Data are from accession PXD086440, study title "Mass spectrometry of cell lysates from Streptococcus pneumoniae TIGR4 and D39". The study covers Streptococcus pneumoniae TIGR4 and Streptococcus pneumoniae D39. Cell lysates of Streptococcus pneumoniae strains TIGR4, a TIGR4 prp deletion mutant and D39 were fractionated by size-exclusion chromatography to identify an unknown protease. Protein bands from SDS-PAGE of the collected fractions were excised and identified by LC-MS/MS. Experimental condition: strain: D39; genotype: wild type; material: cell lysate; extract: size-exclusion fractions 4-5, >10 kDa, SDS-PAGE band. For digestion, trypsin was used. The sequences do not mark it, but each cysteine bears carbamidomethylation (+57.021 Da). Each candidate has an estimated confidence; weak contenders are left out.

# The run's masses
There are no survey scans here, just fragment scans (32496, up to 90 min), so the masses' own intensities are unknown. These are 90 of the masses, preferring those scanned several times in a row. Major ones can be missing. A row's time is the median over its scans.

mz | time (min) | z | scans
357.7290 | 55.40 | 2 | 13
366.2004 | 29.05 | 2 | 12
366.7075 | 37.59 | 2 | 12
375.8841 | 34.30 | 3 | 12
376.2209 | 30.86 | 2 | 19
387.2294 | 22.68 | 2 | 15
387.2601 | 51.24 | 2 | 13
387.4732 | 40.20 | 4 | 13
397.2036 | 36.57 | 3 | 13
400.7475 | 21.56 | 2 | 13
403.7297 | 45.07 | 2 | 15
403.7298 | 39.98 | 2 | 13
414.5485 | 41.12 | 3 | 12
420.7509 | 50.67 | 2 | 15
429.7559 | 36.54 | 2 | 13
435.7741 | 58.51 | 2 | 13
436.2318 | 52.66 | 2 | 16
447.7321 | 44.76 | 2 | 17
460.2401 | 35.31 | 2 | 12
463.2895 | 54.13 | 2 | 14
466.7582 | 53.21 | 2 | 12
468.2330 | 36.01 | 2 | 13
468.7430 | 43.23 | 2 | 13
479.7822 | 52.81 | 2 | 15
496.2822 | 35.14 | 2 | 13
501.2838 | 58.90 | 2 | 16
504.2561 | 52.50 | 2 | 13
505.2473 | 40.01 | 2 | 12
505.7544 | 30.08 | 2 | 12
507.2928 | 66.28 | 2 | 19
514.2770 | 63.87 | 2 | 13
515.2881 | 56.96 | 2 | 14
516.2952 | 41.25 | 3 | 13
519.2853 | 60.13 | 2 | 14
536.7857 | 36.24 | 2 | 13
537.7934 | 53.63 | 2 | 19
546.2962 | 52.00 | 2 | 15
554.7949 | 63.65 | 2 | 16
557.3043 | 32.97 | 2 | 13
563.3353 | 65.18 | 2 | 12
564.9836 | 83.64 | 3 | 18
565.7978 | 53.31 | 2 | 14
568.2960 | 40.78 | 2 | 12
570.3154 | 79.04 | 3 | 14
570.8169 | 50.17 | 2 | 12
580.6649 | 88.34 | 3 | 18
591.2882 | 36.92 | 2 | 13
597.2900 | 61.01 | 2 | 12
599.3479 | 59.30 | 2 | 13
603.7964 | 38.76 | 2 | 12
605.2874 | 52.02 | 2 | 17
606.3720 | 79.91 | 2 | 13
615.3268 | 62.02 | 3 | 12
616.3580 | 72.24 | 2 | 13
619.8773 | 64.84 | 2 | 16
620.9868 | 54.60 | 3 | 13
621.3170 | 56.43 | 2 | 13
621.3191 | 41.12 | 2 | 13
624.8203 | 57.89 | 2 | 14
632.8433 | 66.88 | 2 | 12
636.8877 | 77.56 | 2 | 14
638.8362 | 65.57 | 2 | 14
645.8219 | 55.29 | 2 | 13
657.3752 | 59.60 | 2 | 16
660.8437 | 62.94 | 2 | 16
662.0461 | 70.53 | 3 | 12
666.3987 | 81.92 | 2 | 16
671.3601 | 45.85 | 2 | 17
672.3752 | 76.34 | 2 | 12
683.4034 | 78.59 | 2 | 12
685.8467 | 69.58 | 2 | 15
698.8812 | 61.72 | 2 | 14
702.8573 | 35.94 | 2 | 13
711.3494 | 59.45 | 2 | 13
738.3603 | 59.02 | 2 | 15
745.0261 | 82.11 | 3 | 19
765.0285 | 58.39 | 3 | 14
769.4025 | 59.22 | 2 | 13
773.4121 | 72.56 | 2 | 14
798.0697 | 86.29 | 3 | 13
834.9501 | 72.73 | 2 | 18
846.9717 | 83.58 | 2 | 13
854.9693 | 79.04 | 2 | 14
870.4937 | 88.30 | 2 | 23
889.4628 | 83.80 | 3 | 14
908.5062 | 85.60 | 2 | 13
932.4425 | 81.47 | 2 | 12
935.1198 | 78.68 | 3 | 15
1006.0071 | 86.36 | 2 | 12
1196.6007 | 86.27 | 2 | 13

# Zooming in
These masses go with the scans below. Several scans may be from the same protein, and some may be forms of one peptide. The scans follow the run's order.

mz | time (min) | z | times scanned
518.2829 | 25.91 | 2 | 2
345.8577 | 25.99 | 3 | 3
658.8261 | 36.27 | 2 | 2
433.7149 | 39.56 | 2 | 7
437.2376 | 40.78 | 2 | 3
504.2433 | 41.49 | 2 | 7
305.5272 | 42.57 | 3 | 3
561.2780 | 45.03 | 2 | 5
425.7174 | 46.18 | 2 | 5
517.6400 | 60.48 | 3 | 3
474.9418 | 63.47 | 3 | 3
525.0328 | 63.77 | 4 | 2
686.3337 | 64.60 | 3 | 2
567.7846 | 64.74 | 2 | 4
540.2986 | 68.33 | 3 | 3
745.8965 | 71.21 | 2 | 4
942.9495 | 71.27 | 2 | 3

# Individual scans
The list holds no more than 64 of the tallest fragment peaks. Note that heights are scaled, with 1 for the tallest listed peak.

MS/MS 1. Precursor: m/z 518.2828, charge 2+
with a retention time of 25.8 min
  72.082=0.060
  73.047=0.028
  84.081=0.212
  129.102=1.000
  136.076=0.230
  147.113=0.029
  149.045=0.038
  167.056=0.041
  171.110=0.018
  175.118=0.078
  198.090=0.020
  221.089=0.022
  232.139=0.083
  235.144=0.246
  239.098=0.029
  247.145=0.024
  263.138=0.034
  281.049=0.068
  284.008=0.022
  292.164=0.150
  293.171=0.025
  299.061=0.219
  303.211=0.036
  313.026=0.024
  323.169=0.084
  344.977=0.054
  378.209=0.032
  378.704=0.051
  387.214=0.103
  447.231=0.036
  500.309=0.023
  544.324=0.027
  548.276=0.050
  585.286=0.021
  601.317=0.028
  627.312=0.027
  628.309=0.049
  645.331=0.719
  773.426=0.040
Assigned peaks: y6 (645.331), a2 (235.144), imm. Y (136.076), imm. K-17 (84.081), int YK (292.164), y7^2 (387.214), y6^2 (323.169), y2 (232.139), y1 (175.118), imm. V (72.082), y7-17^2 (378.704), y5 (548.276), y6-17 (628.309), y7 (773.426), y4 (447.231), b2 (263.138), y7-18^2 (378.209), y6-18 (627.312)
Proposed sequence: VYKPTTNGR
Probability: 99%
Not ruled out: none found

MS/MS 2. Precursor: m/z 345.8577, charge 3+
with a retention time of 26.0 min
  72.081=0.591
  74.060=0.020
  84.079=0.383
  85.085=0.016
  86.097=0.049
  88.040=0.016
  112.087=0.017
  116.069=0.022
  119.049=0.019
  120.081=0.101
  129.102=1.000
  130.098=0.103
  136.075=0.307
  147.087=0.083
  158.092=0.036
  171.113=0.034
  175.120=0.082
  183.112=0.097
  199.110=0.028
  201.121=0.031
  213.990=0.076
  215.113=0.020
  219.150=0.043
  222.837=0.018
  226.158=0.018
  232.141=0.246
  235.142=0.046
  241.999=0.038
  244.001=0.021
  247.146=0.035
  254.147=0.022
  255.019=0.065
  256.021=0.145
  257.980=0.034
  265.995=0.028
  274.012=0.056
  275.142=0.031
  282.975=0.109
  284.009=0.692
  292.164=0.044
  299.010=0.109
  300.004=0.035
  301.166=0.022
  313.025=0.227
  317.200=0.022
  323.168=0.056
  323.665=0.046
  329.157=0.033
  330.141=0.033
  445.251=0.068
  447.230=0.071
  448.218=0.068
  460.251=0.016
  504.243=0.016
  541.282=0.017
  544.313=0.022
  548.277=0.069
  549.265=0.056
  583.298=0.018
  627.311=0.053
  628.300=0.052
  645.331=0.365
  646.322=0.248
Same neutral mass as scan 1, in a different charge state and at about the same time. Recurring here: that scan's y1, y2, y4, y5, y6 and y6^2.
Assigned peaks: imm. V (72.081), y6 (645.331), imm. Y (136.075), y2 (232.141), y1 (175.120), y4 (447.230), y5 (548.277), y6^2 (323.168), y6-17 (628.300), a2 (235.142), y1-17 (158.092), y3-17 (329.157), imm. T (74.060), y2-17 (215.113), imm. R-17 (112.087)
Proposed sequence: VYKPTTNGR
Probability: 99%
Not ruled out: none found

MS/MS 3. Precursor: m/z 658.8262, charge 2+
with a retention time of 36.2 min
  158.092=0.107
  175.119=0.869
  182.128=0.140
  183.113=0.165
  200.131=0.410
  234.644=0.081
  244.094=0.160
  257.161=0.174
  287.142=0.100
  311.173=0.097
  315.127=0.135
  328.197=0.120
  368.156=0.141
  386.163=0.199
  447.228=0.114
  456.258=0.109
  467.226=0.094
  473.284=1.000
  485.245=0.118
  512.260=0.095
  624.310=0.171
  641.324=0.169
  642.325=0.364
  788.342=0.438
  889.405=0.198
Assigned peaks: y1 (175.119), y7 (788.342), y7-17^2 (386.163), y8 (889.405), y4 (447.228), y1-17 (158.092), b3-18 (311.173)
Proposed sequence: QVTVTPEDSQGR
Probability: 90%
Not ruled out: none found

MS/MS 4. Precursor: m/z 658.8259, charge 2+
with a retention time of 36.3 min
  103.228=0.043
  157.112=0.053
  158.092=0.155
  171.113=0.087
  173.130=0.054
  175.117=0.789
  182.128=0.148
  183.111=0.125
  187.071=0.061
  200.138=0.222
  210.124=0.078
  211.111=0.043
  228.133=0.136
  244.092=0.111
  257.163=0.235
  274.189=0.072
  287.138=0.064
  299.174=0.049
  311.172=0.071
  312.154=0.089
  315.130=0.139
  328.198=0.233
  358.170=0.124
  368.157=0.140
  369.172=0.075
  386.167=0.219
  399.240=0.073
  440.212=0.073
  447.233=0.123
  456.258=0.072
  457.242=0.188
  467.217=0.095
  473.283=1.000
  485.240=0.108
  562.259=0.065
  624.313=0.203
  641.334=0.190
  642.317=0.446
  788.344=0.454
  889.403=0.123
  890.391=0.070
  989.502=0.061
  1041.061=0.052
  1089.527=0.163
The same precursor as scan 3 and at about the same time. Shared peaks include scan 3's y1, y4, y7 and y8.
Assigned peaks: y1 (175.117), y7 (788.344), a2 (200.138), y7-17^2 (386.167), y10 (1089.527), y1-17 (158.092), b2 (228.133), y4 (447.233), y8 (889.403), b3-17 (312.154), b2-18 (210.124), b3-18 (311.172), y5 (562.259), b2-17 (211.111)
Proposed sequence: QVTVTPEDSQGR
Probability: 99%
Not ruled out: none found

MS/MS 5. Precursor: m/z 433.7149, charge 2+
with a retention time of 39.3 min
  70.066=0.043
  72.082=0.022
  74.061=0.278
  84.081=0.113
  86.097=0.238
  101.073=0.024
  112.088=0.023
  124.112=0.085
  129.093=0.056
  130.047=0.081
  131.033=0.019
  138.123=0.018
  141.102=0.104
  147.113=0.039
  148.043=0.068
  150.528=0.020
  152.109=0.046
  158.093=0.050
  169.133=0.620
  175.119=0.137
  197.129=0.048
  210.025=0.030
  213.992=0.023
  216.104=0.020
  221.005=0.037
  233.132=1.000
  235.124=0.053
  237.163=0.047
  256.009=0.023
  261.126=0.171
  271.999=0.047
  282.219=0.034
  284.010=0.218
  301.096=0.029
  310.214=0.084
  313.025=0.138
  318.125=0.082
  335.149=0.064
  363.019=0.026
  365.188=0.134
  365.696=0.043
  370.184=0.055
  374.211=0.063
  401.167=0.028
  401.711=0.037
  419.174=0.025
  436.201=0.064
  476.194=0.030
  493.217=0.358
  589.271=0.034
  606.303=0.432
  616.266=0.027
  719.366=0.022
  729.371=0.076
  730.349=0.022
Assigned peaks: a2 (233.132), y5 (606.303), y4 (493.217), imm. T (74.061), imm. L/I (86.097), b2 (261.126), y1 (175.119), b3-64 (310.214), y2-17 (318.125), y3 (436.201), y2 (335.149), b3 (374.211), y1-17 (158.093), b2-64 (197.129), y5-17 (589.271), y4-17 (476.194), y3-17 (419.174), imm. R-17 (112.088)
Proposed sequence: M[Oxidation]ILGTCR
Probability: 99%
Not ruled out: none found

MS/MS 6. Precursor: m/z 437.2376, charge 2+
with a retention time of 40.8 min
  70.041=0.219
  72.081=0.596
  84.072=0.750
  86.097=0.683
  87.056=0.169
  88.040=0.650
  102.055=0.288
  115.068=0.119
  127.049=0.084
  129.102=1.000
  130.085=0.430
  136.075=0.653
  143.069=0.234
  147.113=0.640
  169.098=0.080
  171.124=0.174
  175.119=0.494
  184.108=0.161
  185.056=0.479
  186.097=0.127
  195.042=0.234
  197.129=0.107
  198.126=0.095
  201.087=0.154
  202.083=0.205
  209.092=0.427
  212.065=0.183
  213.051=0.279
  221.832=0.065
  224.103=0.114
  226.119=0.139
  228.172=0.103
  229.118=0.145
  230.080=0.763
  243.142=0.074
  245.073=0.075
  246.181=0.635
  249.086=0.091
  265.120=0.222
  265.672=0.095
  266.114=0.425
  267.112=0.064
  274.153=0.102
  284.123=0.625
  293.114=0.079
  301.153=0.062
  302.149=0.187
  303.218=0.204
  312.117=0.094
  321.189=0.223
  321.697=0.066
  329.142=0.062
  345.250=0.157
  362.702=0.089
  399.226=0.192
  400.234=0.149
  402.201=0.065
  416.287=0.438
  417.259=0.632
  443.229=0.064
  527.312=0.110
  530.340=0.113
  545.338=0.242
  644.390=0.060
Assigned peaks: y1-18 (129.102), b2 (230.080), a1 (88.040), y1 (147.113), y2 (246.181), imm. V (72.081), y4 (416.287), y1-17 (130.085), imm. E (102.055), b2-17 (213.051), y5 (545.338), a2 (202.083), int VEAV (399.226), b2-18 (212.065), imm. N (87.056), y3 (345.250), y5-18 (527.312), y2-18 (228.172), b3-17 (312.117), b3 (329.142), a3 (301.153), y6 (644.390)
Proposed sequence: DNVEAVVK
Probability: 99%
Not ruled out: none found

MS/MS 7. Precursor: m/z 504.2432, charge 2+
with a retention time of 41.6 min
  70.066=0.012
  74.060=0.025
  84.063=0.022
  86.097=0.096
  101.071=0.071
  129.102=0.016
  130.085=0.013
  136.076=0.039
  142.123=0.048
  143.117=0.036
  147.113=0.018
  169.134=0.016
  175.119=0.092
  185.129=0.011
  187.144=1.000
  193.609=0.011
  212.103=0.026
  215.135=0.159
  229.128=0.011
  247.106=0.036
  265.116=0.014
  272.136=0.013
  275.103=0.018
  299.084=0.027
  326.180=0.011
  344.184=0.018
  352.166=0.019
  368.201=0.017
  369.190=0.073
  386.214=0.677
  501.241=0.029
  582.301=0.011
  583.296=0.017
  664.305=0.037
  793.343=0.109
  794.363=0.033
Assigned peaks: a2 (187.144), y3 (386.214), b2 (215.135), y6 (793.343), imm. L/I (86.097), y1 (175.119), y3-17 (369.190), imm. Y (136.076), y5 (664.305), y4 (501.241), int PN (212.103), a1 (74.060), b3 (344.184), y3-18 (368.201), y2-17 (272.136), imm. P (70.066)
Proposed sequence: TIEYDPNR
Probability: 99%
Not ruled out: none found

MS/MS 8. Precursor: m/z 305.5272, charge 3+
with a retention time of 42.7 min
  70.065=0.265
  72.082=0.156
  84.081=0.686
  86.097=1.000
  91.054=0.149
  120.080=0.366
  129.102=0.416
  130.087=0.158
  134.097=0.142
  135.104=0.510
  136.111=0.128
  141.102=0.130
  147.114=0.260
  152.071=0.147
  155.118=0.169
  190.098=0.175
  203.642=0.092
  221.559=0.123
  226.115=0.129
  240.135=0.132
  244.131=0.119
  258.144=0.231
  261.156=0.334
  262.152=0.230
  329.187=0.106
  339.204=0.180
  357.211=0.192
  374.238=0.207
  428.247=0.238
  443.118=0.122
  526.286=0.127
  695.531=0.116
Assigned peaks: imm. L/I (86.097), imm. K-17 (84.081), y1-18 (129.102), y2 (261.156), y1 (147.114), b4 (428.247), b2 (258.144), y3 (374.238), b3 (357.211), b3-18 (339.204), y1-17 (130.087), imm. V (72.082), b2-18 (240.135), y2-17 (244.131)
Proposed sequence: KEVALLNK
Probability: 98%
Not ruled out: none found

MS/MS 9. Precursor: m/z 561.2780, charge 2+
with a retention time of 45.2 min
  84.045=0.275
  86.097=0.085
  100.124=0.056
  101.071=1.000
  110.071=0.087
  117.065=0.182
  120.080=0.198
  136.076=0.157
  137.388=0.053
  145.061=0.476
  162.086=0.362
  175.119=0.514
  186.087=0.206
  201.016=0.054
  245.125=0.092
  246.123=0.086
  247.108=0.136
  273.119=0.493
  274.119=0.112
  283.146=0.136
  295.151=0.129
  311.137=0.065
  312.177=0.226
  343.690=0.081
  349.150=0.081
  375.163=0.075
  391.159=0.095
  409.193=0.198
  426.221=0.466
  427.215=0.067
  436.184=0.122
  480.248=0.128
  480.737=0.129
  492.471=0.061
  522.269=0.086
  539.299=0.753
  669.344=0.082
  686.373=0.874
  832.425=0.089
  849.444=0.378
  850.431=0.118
Assigned peaks: imm. Q (101.071), y5 (686.373), y4 (539.299), y1 (175.119), b3 (273.119), b2 (145.061), y3 (426.221), y6 (849.444), imm. Q-17 (84.045), y2 (312.177), int GQ (186.087), imm. F (120.080), y3-17 (409.193), a2 (117.065), imm. Y (136.076), int YF-28 (283.146), y7-17^2 (480.737), y2-17 (295.151), b4 (436.184), a3 (245.125), imm. H (110.071), imm. L/I (86.097), y5-17 (669.344), y5^2 (343.690), int GQY (349.150), int YF (311.137)
Proposed sequence: SGQYFINHR
Probability: 99%
Not ruled out: none found

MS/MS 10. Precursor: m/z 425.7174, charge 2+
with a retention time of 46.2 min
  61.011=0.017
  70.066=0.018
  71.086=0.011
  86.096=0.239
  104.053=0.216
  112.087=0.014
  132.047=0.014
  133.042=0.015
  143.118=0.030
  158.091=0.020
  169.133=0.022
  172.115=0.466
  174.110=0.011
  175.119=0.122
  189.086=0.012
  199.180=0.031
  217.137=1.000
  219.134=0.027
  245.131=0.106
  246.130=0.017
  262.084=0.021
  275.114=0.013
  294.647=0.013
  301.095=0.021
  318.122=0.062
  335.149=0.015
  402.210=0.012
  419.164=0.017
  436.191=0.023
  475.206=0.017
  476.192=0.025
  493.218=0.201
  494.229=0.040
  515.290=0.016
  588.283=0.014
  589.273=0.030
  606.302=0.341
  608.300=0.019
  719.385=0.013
Compared with scan 5, this peptide measures about 16.00 Da lighter. Shared peaks include scan 5's y1, y2, y4 and y5. Moved by the same mass: that scan's b2 to 245.131.
Assigned peaks: a2 (217.137), y5 (606.302), imm. L/I (86.096), imm. M (104.053), y4 (493.218), y1 (175.119), b2 (245.131), y2-17 (318.122), y5-17 (589.273), y4-17 (476.192), int TC (262.084), y1-17 (158.091), y4-18 (475.206), y2 (335.149), imm. C(cam) (133.042), imm. R-17 (112.087), y5-18^2 (294.647), y6 (719.385)
Proposed sequence: MILGTCR
Probability: 99%
Not ruled out: none found

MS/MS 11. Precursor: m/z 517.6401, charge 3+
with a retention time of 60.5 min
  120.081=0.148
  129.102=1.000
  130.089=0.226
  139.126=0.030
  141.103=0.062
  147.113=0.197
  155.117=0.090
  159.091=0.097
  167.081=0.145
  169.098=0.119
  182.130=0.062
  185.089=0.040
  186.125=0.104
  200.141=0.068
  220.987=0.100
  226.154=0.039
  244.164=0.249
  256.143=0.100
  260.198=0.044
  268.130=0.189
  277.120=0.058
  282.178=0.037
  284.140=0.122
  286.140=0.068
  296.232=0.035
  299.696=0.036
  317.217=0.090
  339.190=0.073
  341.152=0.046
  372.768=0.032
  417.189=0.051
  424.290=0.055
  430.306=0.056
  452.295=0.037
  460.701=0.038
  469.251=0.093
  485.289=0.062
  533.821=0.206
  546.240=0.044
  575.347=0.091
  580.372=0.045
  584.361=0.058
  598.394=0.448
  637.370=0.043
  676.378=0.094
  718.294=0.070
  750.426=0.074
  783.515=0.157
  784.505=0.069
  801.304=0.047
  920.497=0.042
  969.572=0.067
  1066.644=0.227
Assigned peaks: y1-18 (129.102), y6 (598.394), y10 (1066.644), y10^2 (533.821), y1 (147.113), int PST-18 (268.130), y8 (783.515), imm. W (159.091), y13^2 (676.378), y11-18^2 (575.347), y3 (317.217), int PST (286.140), b2 (200.141), y9 (969.572), b2-18 (182.130), y9^2 (485.289), y4 (430.306), y2 (260.198), y6^2 (299.696)
Proposed sequence: KAPSTPWGKPALGLK
Probability: 99%
Not ruled out: none found

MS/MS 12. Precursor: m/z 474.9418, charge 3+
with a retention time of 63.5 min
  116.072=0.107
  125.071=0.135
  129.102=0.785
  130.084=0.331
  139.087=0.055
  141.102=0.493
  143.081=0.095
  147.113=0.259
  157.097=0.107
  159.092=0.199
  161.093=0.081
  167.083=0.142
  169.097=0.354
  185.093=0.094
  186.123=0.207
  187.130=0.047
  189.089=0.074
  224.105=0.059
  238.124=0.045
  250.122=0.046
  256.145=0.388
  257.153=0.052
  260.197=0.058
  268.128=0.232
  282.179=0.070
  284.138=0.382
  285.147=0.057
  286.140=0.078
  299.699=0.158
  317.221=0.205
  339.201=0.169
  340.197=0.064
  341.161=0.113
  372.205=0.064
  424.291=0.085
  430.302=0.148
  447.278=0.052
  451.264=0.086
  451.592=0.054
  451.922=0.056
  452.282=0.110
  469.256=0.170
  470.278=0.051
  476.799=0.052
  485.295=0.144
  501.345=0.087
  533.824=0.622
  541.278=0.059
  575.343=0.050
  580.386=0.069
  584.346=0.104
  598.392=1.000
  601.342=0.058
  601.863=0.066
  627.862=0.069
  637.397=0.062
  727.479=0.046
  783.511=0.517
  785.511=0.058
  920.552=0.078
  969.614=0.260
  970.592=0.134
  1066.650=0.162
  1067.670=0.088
Against scan 11, the neutral mass is about 128.09 Da lighter. Recurring here: that scan's y3, y4, y6, y6^2, y8, y9^2, y10 and y10^2.
Assigned peaks: y6 (598.392), y1-18 (129.102), y10^2 (533.824), y8 (783.511), a2 (141.102), int PW-28 (256.145), int PW (284.138), b2 (169.097), y1-17 (130.084), y1 (147.113), int PST-18 (268.128), int GK (186.123), y3 (317.221), imm. W (159.092), int PWGK (469.256), int PALG (339.201), y10 (1066.650), y6^2 (299.699), y4 (430.302), y9^2 (485.295), int PS-18 (167.083), int PWG (341.161), int PS-28 (157.097), y11^2 (584.346), int PS (185.093), y5 (501.345), y13^3 (451.264), int ST-28 (161.093), int PST (286.140), int ST (189.089), int PAL (282.179), y12^2 (627.862), int WGK (372.205), y2 (260.197), y11-18^2 (575.343)
Proposed sequence: APSTPWGKPALGLK
Probability: 99%
Not ruled out: none found

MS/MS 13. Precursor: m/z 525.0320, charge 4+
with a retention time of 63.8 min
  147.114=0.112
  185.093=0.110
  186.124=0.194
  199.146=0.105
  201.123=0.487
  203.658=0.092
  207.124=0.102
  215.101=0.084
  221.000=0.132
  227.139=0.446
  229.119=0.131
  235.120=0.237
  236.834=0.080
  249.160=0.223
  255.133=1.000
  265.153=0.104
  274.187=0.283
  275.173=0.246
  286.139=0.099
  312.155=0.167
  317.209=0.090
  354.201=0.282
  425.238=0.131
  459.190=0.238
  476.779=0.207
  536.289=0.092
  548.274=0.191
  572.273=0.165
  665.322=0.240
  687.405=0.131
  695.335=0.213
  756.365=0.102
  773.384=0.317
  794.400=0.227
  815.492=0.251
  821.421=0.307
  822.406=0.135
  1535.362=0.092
Assigned peaks: y7 (815.492), y8^2 (476.779), b5 (572.273), b4 (425.238), y6 (687.405), y1 (147.114)
Proposed sequence: IPDVM[Oxidation]YVVDPHKEQIAVK
Probability: 90%
Not ruled out: none found

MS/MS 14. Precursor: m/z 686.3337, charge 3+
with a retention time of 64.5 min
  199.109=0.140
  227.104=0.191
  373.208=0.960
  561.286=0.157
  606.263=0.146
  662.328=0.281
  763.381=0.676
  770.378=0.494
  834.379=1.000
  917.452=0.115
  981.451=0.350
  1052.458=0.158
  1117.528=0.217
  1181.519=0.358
Assigned peaks: b7 (834.379), y3 (373.208), y7 (763.381), b7-64 (770.378), b10 (1181.519), b8 (981.451), y6 (662.328), b10-64 (1117.528), int PE (227.104), y5 (561.286), b5 (606.263), int TP (199.109)
Proposed sequence: RNM[Oxidation]TSLDFAEITTSTPEK
Probability: 90%
Not ruled out: none found

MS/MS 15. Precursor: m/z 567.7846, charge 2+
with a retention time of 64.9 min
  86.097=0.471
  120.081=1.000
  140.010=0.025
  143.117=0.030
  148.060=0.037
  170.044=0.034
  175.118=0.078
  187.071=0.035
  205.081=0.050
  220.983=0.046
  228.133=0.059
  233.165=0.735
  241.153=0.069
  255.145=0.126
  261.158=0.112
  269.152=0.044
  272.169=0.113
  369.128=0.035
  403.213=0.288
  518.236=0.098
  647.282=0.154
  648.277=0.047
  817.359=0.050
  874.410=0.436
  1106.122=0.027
Assigned peaks: imm. F (120.081), a2 (233.165), imm. L/I (86.097), y8 (874.410), y3 (403.213), y5 (647.282), y2-17 (255.145), y2 (272.169), b2 (261.158), y4 (518.236), y1 (175.118), int LGG (228.133)
Proposed sequence: FLGGIEDMPR
Probability: 99%
Not ruled out: none found

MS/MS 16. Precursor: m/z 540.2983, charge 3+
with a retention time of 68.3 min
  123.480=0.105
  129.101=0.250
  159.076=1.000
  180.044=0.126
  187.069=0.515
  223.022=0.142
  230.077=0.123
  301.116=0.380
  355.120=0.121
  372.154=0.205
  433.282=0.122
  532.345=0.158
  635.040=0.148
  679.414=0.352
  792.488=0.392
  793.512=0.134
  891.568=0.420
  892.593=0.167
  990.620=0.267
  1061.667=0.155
Assigned peaks: a2 (159.076), b2 (187.069), y8 (891.568), y7 (792.488), int AND (301.116), y6 (679.414), y9 (990.620), y1-18 (129.101), y5 (532.345), y10 (1061.667), int ND (230.077), y4 (433.282)
Proposed sequence: DAAANDAVVLFVGTKK
Probability: 99%
Not ruled out: none found

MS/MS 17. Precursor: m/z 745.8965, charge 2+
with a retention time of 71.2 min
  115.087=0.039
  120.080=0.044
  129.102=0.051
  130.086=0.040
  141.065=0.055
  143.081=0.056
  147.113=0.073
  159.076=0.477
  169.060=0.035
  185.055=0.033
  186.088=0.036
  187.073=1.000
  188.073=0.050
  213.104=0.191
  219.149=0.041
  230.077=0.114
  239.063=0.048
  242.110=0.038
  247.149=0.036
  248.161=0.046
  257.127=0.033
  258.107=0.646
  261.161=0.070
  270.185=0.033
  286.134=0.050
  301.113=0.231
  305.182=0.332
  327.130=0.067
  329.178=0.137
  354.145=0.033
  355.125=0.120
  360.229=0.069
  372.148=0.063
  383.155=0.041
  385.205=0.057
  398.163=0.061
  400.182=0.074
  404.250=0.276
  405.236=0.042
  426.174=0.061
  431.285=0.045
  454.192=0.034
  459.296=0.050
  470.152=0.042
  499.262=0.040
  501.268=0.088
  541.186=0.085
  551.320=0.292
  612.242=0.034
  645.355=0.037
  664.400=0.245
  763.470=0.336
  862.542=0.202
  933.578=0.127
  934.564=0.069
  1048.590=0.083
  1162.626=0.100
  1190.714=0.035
Against scan 16, the neutral mass is about 128.09 Da lighter. Shared peaks include scan 16's b2. Moved by the same mass: scan 16's y4 to 305.182 (y3 here), y5 to 404.250 (y4 here), y6 to 551.320 (y5 here), y7 to 664.400 (y6 here), y8 to 763.470 (y7 here).
Assigned peaks: b2 (187.073), b3 (258.107), a2 (159.076), y7 (763.470), y3 (305.182), y5 (551.320), y4 (404.250), y6 (664.400), int AND (301.113), y8 (862.542), y9 (933.578), int ND (230.077), b6-17 (541.186), int NDAV (400.182), y1 (147.113), int LF (261.161), int VLF (360.229), int AAND (372.148), int AA (143.081), y1-18 (129.102), int VVLF (459.296), y2 (248.161), imm. F (120.080), y1-17 (130.086), int AA-28 (115.087), int AN (186.088), b2-18 (169.060)
Proposed sequence: DAAANDAVVLFVGTK
Probability: 99%
Not ruled out: none found

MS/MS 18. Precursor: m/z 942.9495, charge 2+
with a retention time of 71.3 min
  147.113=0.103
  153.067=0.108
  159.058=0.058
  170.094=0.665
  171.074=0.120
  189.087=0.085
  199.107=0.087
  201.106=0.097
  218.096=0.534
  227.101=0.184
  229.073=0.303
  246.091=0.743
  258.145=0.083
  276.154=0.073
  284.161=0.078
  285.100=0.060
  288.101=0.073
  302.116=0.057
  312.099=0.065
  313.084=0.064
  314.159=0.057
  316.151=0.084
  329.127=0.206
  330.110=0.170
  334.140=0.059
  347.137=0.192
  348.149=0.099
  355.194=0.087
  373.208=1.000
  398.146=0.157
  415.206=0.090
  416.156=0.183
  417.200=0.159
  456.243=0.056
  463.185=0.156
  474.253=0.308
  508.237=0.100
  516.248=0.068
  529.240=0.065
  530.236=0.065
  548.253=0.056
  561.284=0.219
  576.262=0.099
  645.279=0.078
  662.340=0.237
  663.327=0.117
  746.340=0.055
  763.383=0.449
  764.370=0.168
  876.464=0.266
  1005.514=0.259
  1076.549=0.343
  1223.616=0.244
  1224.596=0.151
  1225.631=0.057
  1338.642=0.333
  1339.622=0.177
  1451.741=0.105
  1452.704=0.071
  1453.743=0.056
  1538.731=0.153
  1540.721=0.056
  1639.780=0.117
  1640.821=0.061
Compared with scan 14, the neutral mass is about 172.09 Da lighter. Shared peaks include scan 14's y3, y5, y6 and y7.
Assigned peaks: y3 (373.208), b2 (246.091), a2 (218.096), y7 (763.383), y10 (1076.549), y12 (1338.642), y4 (474.253), y8 (876.464), y9 (1005.514), y11 (1223.616), y6 (662.340), y5 (561.284), b3-18 (329.127), b3 (347.137), int PE (227.101), b4-18 (416.156), b3-17 (330.110), int TSLD (417.200), int DFAE (463.185), y14 (1538.731), y15 (1639.780), y13 (1451.741), y1 (147.113), int TP (199.107), y3-18 (355.194), int TS (189.087), int SLD (316.151), y2-18 (258.145), y2 (276.154), b5-17 (530.236), b5-18 (529.240), int DFA (334.140), y4-18 (456.243)
Proposed sequence: NMTSLDFAEITTSTPEK
Probability: 99%
Not ruled out: none found

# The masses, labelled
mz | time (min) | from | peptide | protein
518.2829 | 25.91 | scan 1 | VYKPTTNGR | rplB
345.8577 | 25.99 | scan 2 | VYKPTTNGR | rplB
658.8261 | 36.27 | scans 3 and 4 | QVTVTPEDSQGR | spr0242
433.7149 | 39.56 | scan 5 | M[Oxidation]ILGTCR | rplB
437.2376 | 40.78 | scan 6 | DNVEAVVK | rplB
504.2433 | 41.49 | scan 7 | TIEYDPNR | rplB
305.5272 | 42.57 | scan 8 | KEVALLNK | rpsB
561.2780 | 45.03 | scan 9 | SGQYFINHR | rpsB
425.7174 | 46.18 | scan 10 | MILGTCR | rplB
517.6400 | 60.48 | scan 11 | KAPSTPWGKPALGLK | rplB
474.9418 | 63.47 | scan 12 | APSTPWGKPALGLK | rplB
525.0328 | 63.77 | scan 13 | IPDVM[Oxidation]YVVDPHKEQIAVK | rpsB
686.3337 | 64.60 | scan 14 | RNM[Oxidation]TSLDFAEITTSTPEK | rplB
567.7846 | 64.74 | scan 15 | FLGGIEDMPR | rpsB
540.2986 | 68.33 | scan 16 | DAAANDAVVLFVGTKK | rpsB
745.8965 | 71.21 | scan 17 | DAAANDAVVLFVGTK | rpsB
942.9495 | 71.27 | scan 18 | NMTSLDFAEITTSTPEK | rplB

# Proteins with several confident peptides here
- Scans 1, 2, 5, 6, 7, 10, 11, 12, 14 and 18: 8 peptides of Large ribosomal subunit protein uL2 (rplB, Q04MN3). These scans cover residues 5-31, 72-87, 183-189 and 244-258 of its 277 residues.
- Scans 8, 9, 13, 15, 16 and 17: 6 peptides of Small ribosomal subunit protein uS2 (rpsB, Q04HW3). These scans cover residues 59-74, 87-95, 132-139 and 147-174 of its 259 residues.